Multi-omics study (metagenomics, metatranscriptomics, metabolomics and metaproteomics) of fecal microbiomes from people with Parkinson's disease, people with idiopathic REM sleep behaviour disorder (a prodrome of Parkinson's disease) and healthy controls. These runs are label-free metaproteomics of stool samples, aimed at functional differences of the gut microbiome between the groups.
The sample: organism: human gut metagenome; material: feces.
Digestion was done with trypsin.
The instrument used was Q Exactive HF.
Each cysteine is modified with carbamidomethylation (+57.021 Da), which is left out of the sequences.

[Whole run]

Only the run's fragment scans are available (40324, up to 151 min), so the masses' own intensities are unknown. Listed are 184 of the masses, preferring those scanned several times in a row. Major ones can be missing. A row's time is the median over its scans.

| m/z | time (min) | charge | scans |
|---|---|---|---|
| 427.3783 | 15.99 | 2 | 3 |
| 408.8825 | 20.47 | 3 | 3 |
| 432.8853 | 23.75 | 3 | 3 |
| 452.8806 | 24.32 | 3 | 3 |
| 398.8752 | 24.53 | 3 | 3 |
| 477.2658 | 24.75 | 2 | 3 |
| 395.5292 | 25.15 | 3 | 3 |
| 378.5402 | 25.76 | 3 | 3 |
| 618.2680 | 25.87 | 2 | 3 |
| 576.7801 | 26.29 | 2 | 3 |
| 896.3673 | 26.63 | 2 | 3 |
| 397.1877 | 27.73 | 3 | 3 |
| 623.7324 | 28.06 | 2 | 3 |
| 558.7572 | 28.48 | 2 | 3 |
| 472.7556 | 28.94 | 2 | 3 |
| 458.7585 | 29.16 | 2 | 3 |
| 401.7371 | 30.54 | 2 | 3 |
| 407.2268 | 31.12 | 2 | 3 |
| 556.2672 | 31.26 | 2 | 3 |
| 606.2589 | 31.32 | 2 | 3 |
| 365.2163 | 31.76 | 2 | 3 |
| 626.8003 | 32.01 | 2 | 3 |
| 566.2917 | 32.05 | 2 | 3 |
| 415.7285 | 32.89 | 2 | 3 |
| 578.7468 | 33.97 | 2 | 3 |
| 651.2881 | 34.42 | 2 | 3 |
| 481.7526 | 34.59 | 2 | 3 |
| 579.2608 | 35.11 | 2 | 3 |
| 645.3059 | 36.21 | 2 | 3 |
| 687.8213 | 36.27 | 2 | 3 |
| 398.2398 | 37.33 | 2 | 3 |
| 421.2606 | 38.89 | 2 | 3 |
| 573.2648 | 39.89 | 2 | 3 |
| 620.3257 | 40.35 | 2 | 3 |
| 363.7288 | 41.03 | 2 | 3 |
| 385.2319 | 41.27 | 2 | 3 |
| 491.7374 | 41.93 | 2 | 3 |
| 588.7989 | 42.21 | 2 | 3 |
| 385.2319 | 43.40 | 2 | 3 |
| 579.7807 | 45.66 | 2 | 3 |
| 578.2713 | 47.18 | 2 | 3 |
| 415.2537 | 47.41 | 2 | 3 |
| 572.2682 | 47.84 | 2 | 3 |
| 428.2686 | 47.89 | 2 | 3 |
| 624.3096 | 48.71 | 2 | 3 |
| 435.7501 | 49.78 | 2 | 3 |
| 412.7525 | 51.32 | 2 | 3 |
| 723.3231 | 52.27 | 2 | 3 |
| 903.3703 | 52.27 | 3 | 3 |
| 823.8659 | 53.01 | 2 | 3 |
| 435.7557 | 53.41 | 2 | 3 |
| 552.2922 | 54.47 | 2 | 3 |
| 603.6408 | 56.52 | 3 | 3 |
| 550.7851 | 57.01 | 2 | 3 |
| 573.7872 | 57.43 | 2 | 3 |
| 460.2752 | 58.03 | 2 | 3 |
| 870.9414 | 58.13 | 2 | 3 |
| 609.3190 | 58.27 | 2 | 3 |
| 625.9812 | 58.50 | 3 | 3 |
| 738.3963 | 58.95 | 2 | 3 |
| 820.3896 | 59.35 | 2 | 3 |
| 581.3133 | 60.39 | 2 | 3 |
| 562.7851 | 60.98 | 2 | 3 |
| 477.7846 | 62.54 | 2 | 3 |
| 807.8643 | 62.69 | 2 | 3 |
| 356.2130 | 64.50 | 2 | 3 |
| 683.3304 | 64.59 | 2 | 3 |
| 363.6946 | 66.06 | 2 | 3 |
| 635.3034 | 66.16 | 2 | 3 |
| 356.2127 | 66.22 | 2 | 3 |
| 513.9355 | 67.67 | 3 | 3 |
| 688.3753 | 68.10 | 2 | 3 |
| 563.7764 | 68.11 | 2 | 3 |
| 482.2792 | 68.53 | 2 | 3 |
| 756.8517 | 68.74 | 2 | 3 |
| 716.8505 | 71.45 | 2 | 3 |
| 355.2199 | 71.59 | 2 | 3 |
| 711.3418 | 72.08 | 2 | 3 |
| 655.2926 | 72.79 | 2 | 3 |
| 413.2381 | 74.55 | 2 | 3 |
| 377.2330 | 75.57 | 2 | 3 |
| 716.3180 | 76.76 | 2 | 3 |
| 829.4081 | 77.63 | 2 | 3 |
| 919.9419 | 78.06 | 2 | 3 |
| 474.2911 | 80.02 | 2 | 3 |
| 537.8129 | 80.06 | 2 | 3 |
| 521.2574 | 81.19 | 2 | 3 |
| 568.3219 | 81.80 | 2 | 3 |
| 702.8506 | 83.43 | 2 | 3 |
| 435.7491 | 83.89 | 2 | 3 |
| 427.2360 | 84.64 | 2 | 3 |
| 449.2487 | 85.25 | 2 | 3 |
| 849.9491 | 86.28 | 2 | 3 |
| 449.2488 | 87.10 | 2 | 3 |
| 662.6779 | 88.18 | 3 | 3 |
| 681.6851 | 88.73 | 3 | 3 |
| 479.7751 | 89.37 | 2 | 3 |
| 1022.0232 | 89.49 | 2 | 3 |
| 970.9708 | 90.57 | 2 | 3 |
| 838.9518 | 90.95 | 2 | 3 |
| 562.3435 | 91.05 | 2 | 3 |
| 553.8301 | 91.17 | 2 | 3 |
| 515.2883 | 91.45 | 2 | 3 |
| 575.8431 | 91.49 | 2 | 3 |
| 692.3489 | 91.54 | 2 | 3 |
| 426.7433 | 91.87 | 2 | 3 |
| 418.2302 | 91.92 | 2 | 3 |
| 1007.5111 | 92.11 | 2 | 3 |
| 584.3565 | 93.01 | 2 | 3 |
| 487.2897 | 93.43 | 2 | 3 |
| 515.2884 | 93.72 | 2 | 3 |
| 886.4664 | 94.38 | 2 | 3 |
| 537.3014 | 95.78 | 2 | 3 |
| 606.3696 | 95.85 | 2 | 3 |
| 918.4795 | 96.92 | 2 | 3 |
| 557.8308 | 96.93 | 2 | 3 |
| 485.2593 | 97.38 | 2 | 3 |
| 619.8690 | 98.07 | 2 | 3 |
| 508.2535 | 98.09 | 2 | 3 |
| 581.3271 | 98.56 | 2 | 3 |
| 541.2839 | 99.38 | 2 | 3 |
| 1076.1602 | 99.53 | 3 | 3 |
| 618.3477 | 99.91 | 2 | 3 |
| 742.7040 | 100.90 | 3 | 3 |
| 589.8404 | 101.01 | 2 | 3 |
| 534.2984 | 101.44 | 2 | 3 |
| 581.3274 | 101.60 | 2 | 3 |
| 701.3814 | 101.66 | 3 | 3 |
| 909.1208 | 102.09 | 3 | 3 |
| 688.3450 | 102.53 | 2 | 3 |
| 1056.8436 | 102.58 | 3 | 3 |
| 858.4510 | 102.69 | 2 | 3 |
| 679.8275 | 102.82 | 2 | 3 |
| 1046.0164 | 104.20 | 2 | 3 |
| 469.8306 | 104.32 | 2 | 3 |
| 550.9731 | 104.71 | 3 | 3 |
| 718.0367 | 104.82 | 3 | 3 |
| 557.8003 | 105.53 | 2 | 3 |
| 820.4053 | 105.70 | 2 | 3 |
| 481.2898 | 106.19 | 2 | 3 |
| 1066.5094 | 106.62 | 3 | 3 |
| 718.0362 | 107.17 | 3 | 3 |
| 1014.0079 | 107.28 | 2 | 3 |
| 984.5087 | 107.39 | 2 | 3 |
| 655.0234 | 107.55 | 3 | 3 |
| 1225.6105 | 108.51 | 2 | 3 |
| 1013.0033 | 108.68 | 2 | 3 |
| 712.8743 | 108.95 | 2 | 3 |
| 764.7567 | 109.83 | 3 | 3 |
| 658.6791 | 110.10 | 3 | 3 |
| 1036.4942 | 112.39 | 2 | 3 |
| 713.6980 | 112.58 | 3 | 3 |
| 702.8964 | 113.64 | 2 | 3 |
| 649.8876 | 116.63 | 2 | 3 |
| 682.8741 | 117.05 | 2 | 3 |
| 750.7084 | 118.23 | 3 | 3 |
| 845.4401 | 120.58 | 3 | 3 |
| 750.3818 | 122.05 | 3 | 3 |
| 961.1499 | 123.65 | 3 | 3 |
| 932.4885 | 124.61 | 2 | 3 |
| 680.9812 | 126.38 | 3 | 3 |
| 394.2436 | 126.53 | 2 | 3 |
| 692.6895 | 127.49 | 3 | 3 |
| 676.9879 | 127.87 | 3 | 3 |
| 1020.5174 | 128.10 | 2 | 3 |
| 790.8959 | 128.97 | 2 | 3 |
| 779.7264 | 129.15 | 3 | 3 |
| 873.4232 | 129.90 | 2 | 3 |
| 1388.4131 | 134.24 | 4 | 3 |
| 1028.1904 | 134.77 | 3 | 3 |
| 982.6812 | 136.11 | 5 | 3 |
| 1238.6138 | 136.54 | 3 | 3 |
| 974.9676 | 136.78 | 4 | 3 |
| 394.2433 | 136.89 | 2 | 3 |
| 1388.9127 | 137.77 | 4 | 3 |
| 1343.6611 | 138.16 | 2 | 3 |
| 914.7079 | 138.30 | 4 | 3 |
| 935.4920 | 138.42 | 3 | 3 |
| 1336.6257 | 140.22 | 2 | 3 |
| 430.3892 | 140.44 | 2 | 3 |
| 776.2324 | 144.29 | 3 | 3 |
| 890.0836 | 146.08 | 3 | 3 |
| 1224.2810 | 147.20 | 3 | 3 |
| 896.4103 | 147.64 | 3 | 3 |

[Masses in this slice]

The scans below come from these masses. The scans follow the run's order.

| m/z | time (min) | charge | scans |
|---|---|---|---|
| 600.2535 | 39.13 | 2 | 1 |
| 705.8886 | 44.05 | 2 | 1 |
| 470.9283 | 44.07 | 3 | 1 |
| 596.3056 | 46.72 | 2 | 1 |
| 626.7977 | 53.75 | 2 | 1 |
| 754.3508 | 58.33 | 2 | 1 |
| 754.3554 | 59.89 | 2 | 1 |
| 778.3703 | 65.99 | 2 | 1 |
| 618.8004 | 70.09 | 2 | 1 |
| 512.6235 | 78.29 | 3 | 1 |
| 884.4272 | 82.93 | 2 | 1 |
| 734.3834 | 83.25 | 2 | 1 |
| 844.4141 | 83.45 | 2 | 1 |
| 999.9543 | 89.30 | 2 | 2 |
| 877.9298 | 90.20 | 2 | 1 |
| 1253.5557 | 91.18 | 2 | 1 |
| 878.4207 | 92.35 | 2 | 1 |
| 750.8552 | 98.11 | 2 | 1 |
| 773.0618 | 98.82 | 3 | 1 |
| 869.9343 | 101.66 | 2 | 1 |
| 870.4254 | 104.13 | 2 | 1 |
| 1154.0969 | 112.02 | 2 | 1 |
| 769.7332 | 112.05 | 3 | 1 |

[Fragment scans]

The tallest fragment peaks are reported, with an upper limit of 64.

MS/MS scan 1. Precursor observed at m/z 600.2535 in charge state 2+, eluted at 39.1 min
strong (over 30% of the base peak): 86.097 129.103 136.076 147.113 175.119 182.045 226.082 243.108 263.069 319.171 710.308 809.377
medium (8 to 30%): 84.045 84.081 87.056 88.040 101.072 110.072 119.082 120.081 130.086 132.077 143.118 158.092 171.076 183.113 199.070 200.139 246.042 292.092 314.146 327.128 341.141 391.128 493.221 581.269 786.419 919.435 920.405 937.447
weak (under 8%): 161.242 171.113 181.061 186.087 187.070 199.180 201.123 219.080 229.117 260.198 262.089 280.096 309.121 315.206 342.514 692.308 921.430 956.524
Top hit: DM[+15.9949]QVEFDGSR, probability 99%
Ion assignments: y1 (175.119), y3 (319.171), y5 (581.269), y6 (710.308), y7 (809.377), y8 (937.447), b2 (263.069), b3 (391.128), y1-NH3 (158.092), y6-H2O (692.308), y8-H2O (919.435), y8-NH3 (920.405), b2-CH4SO (199.070), b3-CH4SO (327.128), a1 (88.040), immonium E-H2O (84.045), immonium Q (101.072), immonium F (120.081)

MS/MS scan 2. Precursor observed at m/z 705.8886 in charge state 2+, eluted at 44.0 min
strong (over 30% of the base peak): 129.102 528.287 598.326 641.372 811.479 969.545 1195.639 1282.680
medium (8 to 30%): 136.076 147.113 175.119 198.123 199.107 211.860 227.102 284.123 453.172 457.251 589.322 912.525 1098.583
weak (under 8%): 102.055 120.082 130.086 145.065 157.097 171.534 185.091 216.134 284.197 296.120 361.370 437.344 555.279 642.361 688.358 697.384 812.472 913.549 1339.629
Top hit: KSPEGTGIIAGGPAR, probability 99%
Ion assignments: y1 (175.119), y5 (457.251), y6 (528.287), y7 (641.372), y9 (811.479), y10 (912.525), y11 (969.545), y12 (1098.583), y13 (1195.639), y13²⁺ (598.326), y14 (1282.680), b2 (216.134), y13-H2O²⁺ (589.322), b2-H2O (198.123), b2-NH3 (199.107), precursor-NH3²⁺ (697.384), int(SP-CO) (157.097), int(SP) (185.091), int(PE) (227.102), int(PEG) (284.123), int(GII) (284.197), int(PEGTGI) (555.279), immonium E (102.055), y9+i (812.472)

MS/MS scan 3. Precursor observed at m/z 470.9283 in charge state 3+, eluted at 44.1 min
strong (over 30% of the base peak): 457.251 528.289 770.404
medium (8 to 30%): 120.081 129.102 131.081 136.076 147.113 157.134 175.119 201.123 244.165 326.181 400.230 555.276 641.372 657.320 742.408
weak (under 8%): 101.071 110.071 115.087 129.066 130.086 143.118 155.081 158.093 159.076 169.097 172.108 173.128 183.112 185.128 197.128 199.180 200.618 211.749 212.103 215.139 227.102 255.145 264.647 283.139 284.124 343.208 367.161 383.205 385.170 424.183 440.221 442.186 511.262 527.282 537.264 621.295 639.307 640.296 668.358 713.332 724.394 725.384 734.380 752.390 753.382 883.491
The same neutral mass as scan 2, at another charge and at about the same time. The peaks in common include that scan's y1, y5, y6 and y7.
Top hit: KSPEGTGIIAGGPAR, probability 99%
Ion assignments: y1 (175.119), y3 (343.208), y3²⁺ (172.108), y4 (400.230), y4²⁺ (200.618), y5 (457.251), y6 (528.289), y6²⁺ (264.647), y7 (641.372), b7 (657.320), b8 (770.404), b9 (883.491), y1-NH3 (158.093), y3-NH3 (326.181), y4-NH3 (383.205), y5-NH3 (440.221), y6-NH3 (511.262), b7-H2O (639.307), b7-NH3 (640.296), b8-H2O (752.390), b8-NH3 (753.382), a8 (742.408), int(AG-CO) (101.071), int(AG) (129.066), int(GT-CO) (131.081), int(GP) (155.081), int(IA-CO) (157.134), int(GT) (159.076), int(PA) (169.097), int(IA) (185.128), int(GGP) (212.103), int(PE) (227.102), int(AGGP) (283.139), int(PEG) (284.124), int(PEGT) (385.170), int(PEGTG) (442.186), int(PEGTGI) (555.276)

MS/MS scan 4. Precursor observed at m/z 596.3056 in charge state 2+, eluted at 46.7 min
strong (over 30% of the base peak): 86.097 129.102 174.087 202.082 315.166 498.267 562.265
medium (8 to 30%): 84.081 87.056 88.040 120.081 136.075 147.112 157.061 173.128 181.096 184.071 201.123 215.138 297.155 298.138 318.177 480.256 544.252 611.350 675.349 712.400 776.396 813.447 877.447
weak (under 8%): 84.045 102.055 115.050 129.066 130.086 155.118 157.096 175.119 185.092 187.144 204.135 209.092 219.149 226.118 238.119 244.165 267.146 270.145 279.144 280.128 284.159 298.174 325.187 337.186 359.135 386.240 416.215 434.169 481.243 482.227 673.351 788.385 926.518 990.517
Top hit: NSLTTLPM[+15.9949]GGGK, probability 99%
Ion assignments: y1 (147.112), y2 (204.135), y4 (318.177), y6 (562.265), y7 (675.349), y8 (776.396), y9 (877.447), b2 (202.082), b3 (315.166), b4 (416.215), y1-H2O (129.102), y1-NH3 (130.086), y6-CH4SO (498.267), y7-CH4SO (611.350), y8-CH4SO (712.400), y9-CH4SO (813.447), y10-CH4SO (926.518), b2-H2O (184.071), b3-H2O (297.155), b3-NH3 (298.138), a1 (87.056), a2 (174.087), int(GG) (115.050), int(SL-CO) (173.128), int(LT-CO) (187.144), int(SL) (201.123), int(LT) (215.138), int(PM[+15.9949]GG) (359.135), immonium K-NH3 (84.081), immonium L/I (86.097)

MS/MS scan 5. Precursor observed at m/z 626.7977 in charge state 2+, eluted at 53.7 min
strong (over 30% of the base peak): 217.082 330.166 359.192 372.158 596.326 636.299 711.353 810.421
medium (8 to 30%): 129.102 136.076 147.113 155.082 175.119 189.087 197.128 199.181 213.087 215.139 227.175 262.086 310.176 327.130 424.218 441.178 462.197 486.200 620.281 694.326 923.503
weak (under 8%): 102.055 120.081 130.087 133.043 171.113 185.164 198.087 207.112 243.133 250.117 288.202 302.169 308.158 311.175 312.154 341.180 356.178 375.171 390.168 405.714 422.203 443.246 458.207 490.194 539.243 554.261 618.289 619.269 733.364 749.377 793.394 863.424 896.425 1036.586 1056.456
Top hit: ELM[+15.9949]NIPDNYK, probability 99%
Ion assignments: y1 (147.113), y2 (310.176), y3 (424.218), y4 (539.243), y5 (636.299), y6 (749.377), y7 (863.424), b2 (243.133), b3 (390.168), y1-H2O (129.102), y1-NH3 (130.087), y5-NH3 (619.269), b3-H2O (372.158), b4-H2O (486.200), a1 (102.055), a2 (215.139), precursor-NH3²⁺ (618.289), int(PDN) (327.130), int(LM[+15.9949]N) (375.171), int(PDNY) (490.194), immonium Y (136.076), y2+i (311.175)

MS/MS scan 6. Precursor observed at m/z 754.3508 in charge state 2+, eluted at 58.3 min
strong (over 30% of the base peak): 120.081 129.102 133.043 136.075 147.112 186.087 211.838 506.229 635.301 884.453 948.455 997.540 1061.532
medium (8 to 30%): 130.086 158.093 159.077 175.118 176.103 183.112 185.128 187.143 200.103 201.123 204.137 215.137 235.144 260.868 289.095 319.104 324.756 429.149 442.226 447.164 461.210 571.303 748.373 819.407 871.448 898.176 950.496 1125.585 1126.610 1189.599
Top hit: TGCGAIEAIM[+15.9949]QGQR, probability 99%
Ion assignments: y1 (175.118), y5 (635.301), y6 (748.373), y7 (819.407), y8 (948.455), y9 (1061.532), y11 (1189.599), b2 (159.077), b3 (319.104), b5 (447.164), y1-NH3 (158.093), y8-CH4SO (884.453), y9-CH4SO (997.540), y11-CH4SO (1125.585), b5-H2O (429.149), int(CGA) (289.095), int(EAIM[+15.9949]) (461.210), immonium C(cam) (133.043)

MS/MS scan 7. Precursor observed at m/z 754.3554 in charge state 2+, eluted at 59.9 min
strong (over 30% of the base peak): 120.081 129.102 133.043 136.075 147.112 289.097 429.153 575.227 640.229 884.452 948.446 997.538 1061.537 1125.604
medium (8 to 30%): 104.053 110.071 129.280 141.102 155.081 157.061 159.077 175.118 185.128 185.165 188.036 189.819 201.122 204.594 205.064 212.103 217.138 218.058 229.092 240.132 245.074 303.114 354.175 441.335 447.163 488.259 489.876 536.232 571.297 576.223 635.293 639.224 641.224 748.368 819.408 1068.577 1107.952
Same precursor as scan 6, but 2 min later. Recurring here: that scan's b2, b5, y1, y5, y6, y7, y8 and y9.
Top hit: TGCGAIEAIM[+15.9949]QGQR, probability 99%
Ion assignments: y1 (175.118), y4 (488.259), y5 (635.293), y6 (748.368), y7 (819.408), y8 (948.446), y9 (1061.537), b2 (159.077), b5 (447.163), y5-CH4SO (571.297), y8-CH4SO (884.452), y9-CH4SO (997.538), y10-CH4SO (1068.577), y11-CH4SO (1125.604), b5-H2O (429.153), int(CGA) (289.097), immonium M (104.053), immonium C(cam) (133.043)

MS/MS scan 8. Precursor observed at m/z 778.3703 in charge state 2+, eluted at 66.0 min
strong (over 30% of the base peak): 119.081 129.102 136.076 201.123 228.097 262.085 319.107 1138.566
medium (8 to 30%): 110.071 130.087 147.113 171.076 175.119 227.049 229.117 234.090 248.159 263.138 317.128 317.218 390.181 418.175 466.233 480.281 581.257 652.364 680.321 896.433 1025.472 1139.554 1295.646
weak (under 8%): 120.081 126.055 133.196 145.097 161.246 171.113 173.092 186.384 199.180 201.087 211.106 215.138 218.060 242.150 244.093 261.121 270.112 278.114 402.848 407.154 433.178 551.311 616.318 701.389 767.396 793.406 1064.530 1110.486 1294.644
Top hit: TCGVIEEDTAYGIK, probability 99%
Ion assignments: y1 (147.113), y3 (317.218), y4 (480.281), y6 (652.364), y7 (767.396), y8 (896.433), y9 (1025.472), y10 (1138.566), y12 (1294.644), b2 (262.085), b3 (319.107), b4 (418.175), y1-H2O (129.102), y1-NH3 (130.087), a2 (234.090), a4 (390.181), int(TA-CO) (145.097), int(GI) (171.113), int(TA) (173.092), int(CG) (218.060), int(CGV) (317.128), immonium Y (136.076), y10+i (1139.554), y12+i (1295.646)

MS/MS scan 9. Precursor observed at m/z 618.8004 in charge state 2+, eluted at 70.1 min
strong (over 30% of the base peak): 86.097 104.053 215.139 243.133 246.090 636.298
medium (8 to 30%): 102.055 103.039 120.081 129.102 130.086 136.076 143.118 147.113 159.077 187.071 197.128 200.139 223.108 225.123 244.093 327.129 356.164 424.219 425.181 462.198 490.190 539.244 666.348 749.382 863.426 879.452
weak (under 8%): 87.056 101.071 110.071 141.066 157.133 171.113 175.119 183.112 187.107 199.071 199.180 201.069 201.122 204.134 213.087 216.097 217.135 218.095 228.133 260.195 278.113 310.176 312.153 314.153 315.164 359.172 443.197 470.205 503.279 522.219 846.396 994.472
Against scan 5, the neutral mass is about 15.99 Da lighter. Shared peaks include scan 5's b2, y1, y2, y3, y4, y5, y6 and y7.
Top hit: ELMNIPDNYK, probability 99%
Ion assignments: y1 (147.113), y2 (310.176), y3 (424.219), y4 (539.244), y5 (636.298), y6 (749.382), y7 (863.426), y8 (994.472), b2 (243.133), y1-H2O (129.102), y1-NH3 (130.086), y4-NH3 (522.219), y7-NH3 (846.396), b2-H2O (225.123), b3-H2O (356.164), b4-H2O (470.205), a1 (102.055), a2 (215.139), int(NI-CO) (200.139), int(PD) (213.087), int(MN-CO) (218.095), int(NI) (228.133), int(MN) (246.090), int(NY) (278.113), int(PDN) (327.129), int(LMN) (359.172), int(PDNY) (490.190), immonium L/I (86.097), immonium N (87.056), immonium M (104.053), immonium Y (136.076)
Another precursor seems to contribute: DAGLNVYDQIK (2+, m/z 618.32): b2 (187.071), b3 (244.093), y2 (260.195), y4 (503.279), y5 (666.348), y7 (879.452)

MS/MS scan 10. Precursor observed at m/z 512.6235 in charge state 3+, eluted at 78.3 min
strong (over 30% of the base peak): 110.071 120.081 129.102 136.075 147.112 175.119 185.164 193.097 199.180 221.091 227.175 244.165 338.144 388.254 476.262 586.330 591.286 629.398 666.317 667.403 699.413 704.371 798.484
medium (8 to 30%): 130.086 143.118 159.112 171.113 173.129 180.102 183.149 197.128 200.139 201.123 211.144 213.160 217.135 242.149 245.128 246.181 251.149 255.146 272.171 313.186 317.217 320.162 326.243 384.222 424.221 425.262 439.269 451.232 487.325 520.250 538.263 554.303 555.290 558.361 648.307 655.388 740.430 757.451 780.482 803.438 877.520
Top hit: AEHLSQIQAAVAAVK, probability 99%
Ion assignments: y1 (147.112), y2 (246.181), y3 (317.217), y3²⁺ (159.112), y4 (388.254), y5 (487.325), y5²⁺ (244.165), y6 (558.361), y7 (629.398), y8 (757.451), b3 (338.144), b4 (451.232), b5 (538.263), b6 (666.317), y1-H2O (129.102), y1-NH3 (130.086), y8-NH3 (740.430), b5-H2O (520.250), b6-H2O (648.307), int(AAV) (242.149), int(IQA) (313.186), int(IQAA) (384.222), immonium H (110.071)

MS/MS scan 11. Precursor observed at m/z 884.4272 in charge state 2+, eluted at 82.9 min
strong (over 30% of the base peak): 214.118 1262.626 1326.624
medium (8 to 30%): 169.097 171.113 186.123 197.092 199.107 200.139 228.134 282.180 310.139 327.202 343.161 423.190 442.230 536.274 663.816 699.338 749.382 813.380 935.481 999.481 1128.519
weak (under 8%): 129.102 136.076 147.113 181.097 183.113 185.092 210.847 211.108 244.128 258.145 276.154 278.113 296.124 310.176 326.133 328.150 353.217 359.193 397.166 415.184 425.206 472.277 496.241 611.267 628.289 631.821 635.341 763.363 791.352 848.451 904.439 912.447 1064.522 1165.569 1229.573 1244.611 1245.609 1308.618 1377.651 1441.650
Top hit: VNLDPTESVNYLM[+15.9949]EK, probability 99%
Ion assignments: y1 (147.113), y2 (276.154), y3 (423.190), y4 (536.274), y5 (699.338), y6 (813.380), y7 (912.447), y8 (999.481), y9 (1128.519), y10 (1229.573), y11 (1326.624), y11²⁺ (663.816), y12 (1441.650), b2 (214.118), b3 (327.202), b4 (442.230), y1-H2O (129.102), y2-H2O (258.145), y3-CH4SO (359.193), y4-CH4SO (472.277), y5-CH4SO (635.341), y6-CH4SO (749.382), y7-CH4SO (848.451), y8-CH4SO (935.481), y9-CH4SO (1064.522), y10-CH4SO (1165.569), y11-CH4SO (1262.626), y11-H2O (1308.618), y11-CH4SO²⁺ (631.821), y12-CH4SO (1377.651), b2-NH3 (197.092), b3-NH3 (310.176), b4-NH3 (425.206), a2 (186.123), int(PT-CO) (171.113), int(PT-H2O) (181.097), int(PT) (199.107), int(NL-CO) (200.139), int(NL) (228.134), int(NY) (278.113), int(PTE-H2O) (310.139), int(PTE) (328.150), int(NLD) (343.161), int(PTES) (415.184), int(PTESVN) (628.289), immonium Y (136.076)

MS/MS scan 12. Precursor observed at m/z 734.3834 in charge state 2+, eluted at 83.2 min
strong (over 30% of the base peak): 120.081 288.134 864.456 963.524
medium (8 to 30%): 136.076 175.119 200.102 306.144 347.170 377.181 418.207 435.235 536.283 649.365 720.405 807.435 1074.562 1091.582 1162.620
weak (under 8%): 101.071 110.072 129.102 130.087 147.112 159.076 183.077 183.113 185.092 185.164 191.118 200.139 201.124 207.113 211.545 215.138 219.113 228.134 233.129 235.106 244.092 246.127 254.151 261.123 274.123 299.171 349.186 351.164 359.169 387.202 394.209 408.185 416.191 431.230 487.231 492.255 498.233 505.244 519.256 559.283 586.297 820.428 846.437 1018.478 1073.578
Top hit: ASFAQVGSALTPYR, probability 99%
Ion assignments: y1 (175.119), y3 (435.235), y4 (536.283), y5 (649.365), y6 (720.405), y7 (807.435), y8 (864.456), y9 (963.524), y10 (1091.582), y11 (1162.620), b2 (159.076), b3 (306.144), b4 (377.181), b5 (505.244), y3-NH3 (418.207), y4-NH3 (519.256), y10-H2O (1073.578), y10-NH3 (1074.562), b3-H2O (288.134), b4-H2O (359.169), b5-H2O (487.231), b6-H2O (586.297), a4 (349.186), int(FA-CO) (191.118), int(AQ) (200.102), int(QV-CO) (200.139), int(SF-CO) (207.113), int(LT) (215.138), int(FA) (219.113), int(QV) (228.134), int(PY-CO) (233.129), int(SF) (235.106), int(PY) (261.123), int(AQV) (299.171), int(FAQ) (347.170), immonium Q (101.071), immonium F (120.081), immonium Y (136.076)

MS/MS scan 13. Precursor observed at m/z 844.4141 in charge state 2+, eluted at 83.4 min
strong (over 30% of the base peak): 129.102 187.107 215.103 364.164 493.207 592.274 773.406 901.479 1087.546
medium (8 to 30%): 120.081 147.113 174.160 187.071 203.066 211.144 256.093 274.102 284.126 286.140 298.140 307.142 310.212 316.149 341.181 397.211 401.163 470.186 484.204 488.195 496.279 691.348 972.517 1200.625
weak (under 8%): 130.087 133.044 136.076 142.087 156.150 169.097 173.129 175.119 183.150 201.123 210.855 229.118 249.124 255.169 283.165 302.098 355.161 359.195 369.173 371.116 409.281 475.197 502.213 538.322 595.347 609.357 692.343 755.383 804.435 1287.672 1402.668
Top hit: DVADSIDAPLVVEGCK, probability 99%
Ion assignments: y1 (147.113), y2 (307.142), y3 (364.164), y4 (493.207), y5 (592.274), y6 (691.348), y7 (804.435), y8 (901.479), y9 (972.517), y10 (1087.546), y11 (1200.625), y12 (1287.672), b2 (215.103), b3 (286.140), b4 (401.163), b5 (488.195), y1-H2O (129.102), y1-NH3 (130.087), y4-H2O (475.197), b5-H2O (470.186), a2 (187.107), int(AP) (169.097), int(SI-CO) (173.129), int(PL-CO) (183.150), int(AD) (187.071), int(SI) (201.123), int(DS) (203.066), int(PL) (211.144), int(ID) (229.118), int(ADS-H2O) (256.093), int(ADS) (274.102), int(DAP) (284.126), int(DSI-H2O) (298.140), int(PLV) (310.212), int(DSI) (316.149), int(IDAP) (397.211), int(PLVV) (409.281), int(PLVVE) (538.322), int(PLVVEG) (595.347), immonium C(cam) (133.044), y6+i (692.343)

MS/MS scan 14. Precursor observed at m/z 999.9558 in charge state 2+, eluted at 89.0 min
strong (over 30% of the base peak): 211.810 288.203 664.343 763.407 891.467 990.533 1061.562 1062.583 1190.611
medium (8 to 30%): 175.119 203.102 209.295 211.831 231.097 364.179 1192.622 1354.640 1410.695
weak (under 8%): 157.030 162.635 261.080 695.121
Top hit: TEENDGYEAVQVGFGDIR, probability 99%
Ion assignments: y1 (175.119), y2 (288.203), y6 (664.343), y7 (763.407), y8 (891.467), y9 (990.533), y10 (1061.562), y11 (1190.611), y13 (1410.695), b2 (231.097), a2 (203.102), y10+i (1062.583)

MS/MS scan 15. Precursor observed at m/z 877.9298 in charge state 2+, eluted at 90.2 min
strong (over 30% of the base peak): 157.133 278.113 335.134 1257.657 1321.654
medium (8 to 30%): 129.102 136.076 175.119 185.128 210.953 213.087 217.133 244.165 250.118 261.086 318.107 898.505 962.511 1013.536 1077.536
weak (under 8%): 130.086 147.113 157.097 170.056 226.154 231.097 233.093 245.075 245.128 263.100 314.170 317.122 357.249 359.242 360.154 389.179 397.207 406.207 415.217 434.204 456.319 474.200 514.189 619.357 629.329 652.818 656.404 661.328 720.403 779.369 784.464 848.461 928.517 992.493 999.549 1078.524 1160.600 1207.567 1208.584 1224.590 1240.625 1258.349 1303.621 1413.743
Top hit: NYGVPFDNGATIM[+15.9949]AIR, probability 99%
Ion assignments: y1 (175.119), y3 (359.242), y5 (619.357), y6 (720.403), y8 (848.461), y9 (962.511), y10 (1077.536), y11 (1224.590), y12 (1321.654), y12²⁺ (661.328), b2 (278.113), b3 (335.134), b4 (434.204), y6-CH4SO (656.404), y8-CH4SO (784.464), y9-CH4SO (898.505), y10-CH4SO (1013.536), y11-CH4SO (1160.600), y11-NH3 (1207.567), y12-CH4SO (1257.657), y12-H2O (1303.621), y12-CH4SO²⁺ (629.329), y12-NH3²⁺ (652.818), y14-CH4SO (1413.743), b2-NH3 (261.086), b3-H2O (317.122), b3-NH3 (318.107), a2 (250.118), a4 (406.207), int(GV-CO) (129.102), int(GV) (157.097), int(AI-CO) (157.133), int(AI) (185.128), int(PF-CO) (217.133), int(PF) (245.128), int(FD) (263.100), int(PFD) (360.154), int(PFDN) (474.200), immonium Y (136.076), y10+i (1078.524)

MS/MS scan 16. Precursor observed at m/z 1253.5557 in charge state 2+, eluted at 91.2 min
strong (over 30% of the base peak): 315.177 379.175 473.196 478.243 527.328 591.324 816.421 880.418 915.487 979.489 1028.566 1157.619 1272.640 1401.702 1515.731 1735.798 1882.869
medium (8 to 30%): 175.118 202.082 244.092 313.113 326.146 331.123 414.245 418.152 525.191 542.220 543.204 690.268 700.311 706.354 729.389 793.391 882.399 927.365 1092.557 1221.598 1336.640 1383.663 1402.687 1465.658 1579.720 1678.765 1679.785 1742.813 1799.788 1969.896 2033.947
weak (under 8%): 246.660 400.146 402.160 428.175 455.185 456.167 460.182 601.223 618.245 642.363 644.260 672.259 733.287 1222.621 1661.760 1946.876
Top hit: AASNESFGYNEDEIVSSDIVGM[+15.9949]R, probability 99%
Ion assignments: y1 (175.118), y3 (379.175), y4 (478.243), y5 (591.324), y6 (706.354), y7 (793.391), y8 (880.418), y9 (979.489), y10 (1092.557), y11 (1221.598), y12 (1336.640), y13 (1465.658), y14 (1579.720), y15 (1742.813), y16 (1799.788), y17 (1946.876), y18 (2033.947), b5 (473.196), b9 (927.365), y3-CH4SO (315.177), y4-CH4SO (414.245), y5-CH4SO (527.328), y6-CH4SO (642.363), y7-CH4SO (729.389), y8-CH4SO (816.421), y9-CH4SO (915.487), y10-CH4SO (1028.566), y11-CH4SO (1157.619), y12-CH4SO (1272.640), y14-CH4SO (1515.731), y16-CH4SO (1735.798), y17-CH4SO (1882.869), y18-CH4SO (1969.896), b4-H2O (326.146), b5-H2O (455.185), b5-NH3 (456.167), b6-H2O (542.220), b6-NH3 (543.204), b7-NH3 (690.268), int(SNE-H2O) (313.113), int(SNE) (331.123), int(ASNE) (402.160), int(SNES) (418.152), y11+i (1222.621)

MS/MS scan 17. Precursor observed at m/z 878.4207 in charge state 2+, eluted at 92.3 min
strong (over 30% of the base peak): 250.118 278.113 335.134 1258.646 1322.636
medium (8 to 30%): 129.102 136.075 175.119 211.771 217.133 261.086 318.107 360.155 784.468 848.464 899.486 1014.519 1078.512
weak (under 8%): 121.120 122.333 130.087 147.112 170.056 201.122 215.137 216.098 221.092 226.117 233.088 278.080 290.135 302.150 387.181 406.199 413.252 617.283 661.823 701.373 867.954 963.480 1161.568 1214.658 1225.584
Relative to scan 15, the neutral mass is about 0.98 Da heavier. The peaks in common include that scan's b2, b3, y1 and y8. Shifted by that mass, divided by the ion's charge: that scan's y10 to 1078.512, y11 to 1225.584, y12 to 1322.636, y12²⁺ to 661.823.
Top hit: NYGVPFDN[+0.9840]GATIM[+15.9949]AIR, probability 99%
Ion assignments: y1 (175.119), y8 (848.464), y10 (1078.512), y11 (1225.584), y12 (1322.636), y12²⁺ (661.823), b2 (278.113), b3 (335.134), y8-CH4SO (784.468), y9-CH4SO (899.486), y10-CH4SO (1014.519), y12-CH4SO (1258.646), b2-NH3 (261.086), b3-NH3 (318.107), a2 (250.118), int(TI) (215.137), int(YG) (221.092), int(PFD) (360.155), immonium Y (136.075)

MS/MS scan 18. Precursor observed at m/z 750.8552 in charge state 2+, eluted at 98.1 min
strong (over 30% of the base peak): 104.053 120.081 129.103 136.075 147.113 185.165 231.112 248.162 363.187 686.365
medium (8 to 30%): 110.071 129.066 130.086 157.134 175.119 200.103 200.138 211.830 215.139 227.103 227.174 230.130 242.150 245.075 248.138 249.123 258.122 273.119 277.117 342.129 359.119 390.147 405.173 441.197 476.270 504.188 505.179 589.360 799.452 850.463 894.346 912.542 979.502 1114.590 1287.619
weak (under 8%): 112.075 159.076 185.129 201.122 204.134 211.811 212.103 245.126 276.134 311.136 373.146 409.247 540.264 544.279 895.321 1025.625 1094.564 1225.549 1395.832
Top hit: QFMDENFLLDTK, probability 99%
Ion assignments: y1 (147.113), y2 (248.162), y3 (363.187), y4 (476.270), y5 (589.360), y7 (850.463), y8 (979.502), y9 (1094.564), y10 (1225.549), b2 (276.134), y1-H2O (129.103), y1-NH3 (130.086), b2-H2O (258.122), b3-NH3 (390.147), b4-H2O (504.188), b4-NH3 (505.179), b7-H2O (894.346), b7-NH3 (895.321), a2 (248.138), int(LL) (227.174), int(DE) (245.075), int(DEN) (359.119), immonium M (104.053), immonium F (120.081)
Another precursor seems to contribute: FEQALILPEDVVK (2+, m/z 750.92): b2 (277.117), b3 (405.173), y6 (686.365), y7 (799.452), y8 (912.542), y9 (1025.625)

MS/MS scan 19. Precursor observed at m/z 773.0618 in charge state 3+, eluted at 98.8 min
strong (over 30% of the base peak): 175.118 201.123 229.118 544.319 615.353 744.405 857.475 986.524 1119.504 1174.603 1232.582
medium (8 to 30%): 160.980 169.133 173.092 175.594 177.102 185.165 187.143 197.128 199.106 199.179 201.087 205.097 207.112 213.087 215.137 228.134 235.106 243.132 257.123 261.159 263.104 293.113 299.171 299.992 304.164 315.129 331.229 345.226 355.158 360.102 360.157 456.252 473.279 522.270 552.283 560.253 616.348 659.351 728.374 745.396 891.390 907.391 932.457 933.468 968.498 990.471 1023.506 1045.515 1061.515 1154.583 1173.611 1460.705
Top hit: DIAENPHNVEIVELEAAQVAR, probability 99%
Ion assignments: y1 (175.118), y3 (345.226), y4 (473.279), y5 (544.319), y6 (615.353), y7 (744.405), y8 (857.475), y9 (986.524), b2 (229.118), b8 (891.390), b9 (990.471), b10 (1119.504), b10²⁺ (560.253), b11 (1232.582), b13 (1460.705), y4-NH3 (456.252), y9-H2O (968.498), a2 (201.123), int(AE-CO) (173.092), int(AE) (201.087), int(EI-CO) (215.137), int(QV) (228.134), int(EI) (243.132), int(AQV) (299.171), int(AEN) (315.129), y6+i (616.348), y7+i (745.396)

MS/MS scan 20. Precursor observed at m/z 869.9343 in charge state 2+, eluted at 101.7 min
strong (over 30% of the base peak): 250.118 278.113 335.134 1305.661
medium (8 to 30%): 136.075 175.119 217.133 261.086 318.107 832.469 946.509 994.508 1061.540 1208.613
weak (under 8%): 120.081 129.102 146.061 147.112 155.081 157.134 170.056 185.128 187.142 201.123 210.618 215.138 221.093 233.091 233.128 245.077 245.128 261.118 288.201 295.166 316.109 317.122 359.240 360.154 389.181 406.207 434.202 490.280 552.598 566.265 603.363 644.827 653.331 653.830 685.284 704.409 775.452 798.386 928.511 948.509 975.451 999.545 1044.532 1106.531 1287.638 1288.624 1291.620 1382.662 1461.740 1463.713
Relative to scan 15, this peptide measures about 15.99 Da lighter. Recurring here: scan 15's b2, b3, b4, y1 and y3. Moved by the same mass: scan 15's y5 to 603.363, y6 to 704.409, y8 to 832.469, y9 to 946.509, y10 to 1061.540.
Top hit: NYGVPFDNGATIMAIR, probability 99%
Ion assignments: y1 (175.119), y2 (288.201), y3 (359.240), y4 (490.280), y5 (603.363), y6 (704.409), y7 (775.452), y8 (832.469), y9 (946.509), y10 (1061.540), y11 (1208.613), y12 (1305.661), y12²⁺ (653.331), y14 (1461.740), b2 (278.113), b3 (335.134), b4 (434.202), y12-H2O (1287.638), y12-NH3 (1288.624), b2-NH3 (261.086), b3-H2O (317.122), b3-NH3 (318.107), a2 (250.118), a4 (406.207), int(AI-CO) (157.134), int(AI) (185.128), int(TI-CO) (187.142), int(TI) (215.138), int(PF-CO) (217.133), int(YG) (221.093), int(PF) (245.128), int(PFD) (360.154), immonium F (120.081), immonium Y (136.075), y12²⁺+i (653.830)

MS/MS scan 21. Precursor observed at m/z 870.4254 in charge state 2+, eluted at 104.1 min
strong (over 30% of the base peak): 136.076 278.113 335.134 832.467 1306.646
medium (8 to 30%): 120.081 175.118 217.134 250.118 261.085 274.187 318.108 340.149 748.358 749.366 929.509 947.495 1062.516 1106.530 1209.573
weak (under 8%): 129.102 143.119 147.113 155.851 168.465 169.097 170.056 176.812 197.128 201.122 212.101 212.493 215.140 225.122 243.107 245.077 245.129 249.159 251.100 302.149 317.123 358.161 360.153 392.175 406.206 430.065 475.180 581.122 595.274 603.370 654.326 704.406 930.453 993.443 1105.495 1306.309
Relative to scan 20, this peptide measures about 0.98 Da heavier. Shared peaks include scan 20's b2, b3, y1, y5, y6 and y8. Moved by the same mass: that scan's y9 to 947.495, y10 to 1062.516, y11 to 1209.573, y12 to 1306.646.
Top hit: NYGVPFDN[+0.9840]GATIMAIR, probability 99%
Ion assignments: y1 (175.118), y5 (603.370), y6 (704.406), y8 (832.467), y9 (947.495), y10 (1062.516), y11 (1209.573), y12 (1306.646), b2 (278.113), b3 (335.134), y9-NH3 (930.453), b2-NH3 (261.085), b3-H2O (317.123), b3-NH3 (318.108), a2 (250.118), int(VP) (197.128), int(TI) (215.140), int(PF-CO) (217.134), int(PF) (245.129), int(PFD) (360.153), int(PFDN[+0.9840]) (475.180), immonium F (120.081), immonium Y (136.076)

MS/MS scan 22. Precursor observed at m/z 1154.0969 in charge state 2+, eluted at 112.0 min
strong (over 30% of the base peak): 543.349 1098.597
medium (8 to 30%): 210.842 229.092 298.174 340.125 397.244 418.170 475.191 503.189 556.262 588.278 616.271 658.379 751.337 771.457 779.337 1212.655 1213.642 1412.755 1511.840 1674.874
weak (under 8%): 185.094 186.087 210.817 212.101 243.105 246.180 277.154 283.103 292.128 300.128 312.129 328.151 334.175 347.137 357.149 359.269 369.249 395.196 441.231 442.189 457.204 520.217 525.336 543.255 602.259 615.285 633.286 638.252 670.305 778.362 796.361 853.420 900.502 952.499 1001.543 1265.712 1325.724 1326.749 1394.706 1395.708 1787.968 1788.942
Top hit: GGNAGYLYVSLNPTEIDPSLVK, probability 99%
Ion assignments: y2 (246.180), y3 (359.269), y5 (543.349), y6 (658.379), y7 (771.457), y8 (900.502), y9 (1001.543), y10 (1098.597), y11 (1212.655), y12 (1325.724), y13 (1412.755), y14 (1511.840), y15 (1674.874), y16 (1787.968), b3 (229.092), b4 (300.128), b5 (357.149), b6 (520.217), b7 (633.286), b8 (796.361), y5-H2O (525.336), y13-NH3 (1395.708), b4-NH3 (283.103), b5-NH3 (340.125), b6-NH3 (503.189), b7-H2O (615.285), b7-NH3 (616.271), b8-H2O (778.362), b8-NH3 (779.337), int(PS) (185.094), int(NA) (186.087), int(NP) (212.101), int(GNA) (243.105), int(YL) (277.154), int(AGY) (292.128), int(PSL) (298.174), int(PTE) (328.151), int(GYL) (334.175), int(PSLV) (397.244), int(PTEI) (441.231), int(NPTE) (442.189), int(PTEID) (556.262), y11+i (1213.642), y12+i (1326.749)

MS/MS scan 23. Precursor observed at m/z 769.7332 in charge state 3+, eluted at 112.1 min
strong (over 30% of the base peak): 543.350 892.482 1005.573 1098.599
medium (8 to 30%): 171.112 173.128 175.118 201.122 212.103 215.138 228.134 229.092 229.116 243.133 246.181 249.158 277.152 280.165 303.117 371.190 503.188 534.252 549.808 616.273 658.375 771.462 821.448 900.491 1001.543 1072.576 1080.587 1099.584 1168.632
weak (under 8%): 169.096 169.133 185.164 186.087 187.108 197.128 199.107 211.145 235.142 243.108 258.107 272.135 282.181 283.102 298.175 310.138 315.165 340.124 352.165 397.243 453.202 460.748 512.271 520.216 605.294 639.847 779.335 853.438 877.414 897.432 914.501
The same neutral mass as scan 22, at another charge and at about the same time. Recurring here: that scan's b6, y2, y5, y6, y7, y8, y9 and y10.
Top hit: GGNAGYLYVSLNPTEIDPSLVK, probability 90%
Ion assignments: y2 (246.181), y5 (543.350), y6 (658.375), y7 (771.462), y8 (900.491), y9 (1001.543), y10 (1098.599), y10²⁺ (549.808), b3 (229.092), b6 (520.216), y4-NH3²⁺ (215.138), y10-H2O (1080.587), b4-NH3 (283.102), b5-NH3 (340.124), b6-NH3 (503.188), b7-NH3 (616.273), b8-NH3 (779.335), b9-H2O (877.414), int(VS-H2O) (169.096), int(PT-CO) (171.112), int(SL-CO) (173.128), int(NA) (186.087), int(VS) (187.108), int(PT) (199.107), int(SL) (201.122), int(NP) (212.103), int(LN) (228.134), int(ID) (229.116), int(GNA) (243.108), int(EI) (243.133), int(YL-CO) (249.158), int(YL) (277.152), int(PSL-H2O) (280.165), int(PSL) (298.175), int(SLN) (315.165), int(PSLV) (397.243), y10+i (1099.584)

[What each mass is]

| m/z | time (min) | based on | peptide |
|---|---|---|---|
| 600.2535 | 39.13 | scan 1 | DM[+15.9949]QVEFDGSR |
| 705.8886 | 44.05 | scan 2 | KSPEGTGIIAGGPAR |
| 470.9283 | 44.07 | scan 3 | KSPEGTGIIAGGPAR |
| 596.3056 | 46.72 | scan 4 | NSLTTLPM[+15.9949]GGGK |
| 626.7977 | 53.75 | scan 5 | ELM[+15.9949]NIPDNYK |
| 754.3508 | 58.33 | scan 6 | TGCGAIEAIM[+15.9949]QGQR |
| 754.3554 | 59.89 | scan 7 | TGCGAIEAIM[+15.9949]QGQR |
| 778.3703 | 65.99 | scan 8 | TCGVIEEDTAYGIK |
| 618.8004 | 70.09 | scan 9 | ELMNIPDNYK |
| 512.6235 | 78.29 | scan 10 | AEHLSQIQAAVAAVK |
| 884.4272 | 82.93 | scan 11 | VNLDPTESVNYLM[+15.9949]EK |
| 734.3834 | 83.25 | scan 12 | ASFAQVGSALTPYR |
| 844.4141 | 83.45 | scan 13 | DVADSIDAPLVVEGCK |
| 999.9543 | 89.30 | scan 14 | TEENDGYEAVQVGFGDIR |
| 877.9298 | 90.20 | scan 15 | NYGVPFDNGATIM[+15.9949]AIR |
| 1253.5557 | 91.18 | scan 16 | AASNESFGYNEDEIVSSDIVGM[+15.9949]R |
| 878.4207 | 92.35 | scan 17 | NYGVPFDN[+0.9840]GATIM[+15.9949]AIR |
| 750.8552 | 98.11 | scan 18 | QFMDENFLLDTK |
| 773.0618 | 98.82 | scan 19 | DIAENPHNVEIVELEAAQVAR |
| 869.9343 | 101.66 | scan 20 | NYGVPFDNGATIMAIR |
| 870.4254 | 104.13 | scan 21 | NYGVPFDN[+0.9840]GATIMAIR |
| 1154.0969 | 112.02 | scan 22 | GGNAGYLYVSLNPTEIDPSLVK |
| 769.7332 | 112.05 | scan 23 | GGNAGYLYVSLNPTEIDPSLVK |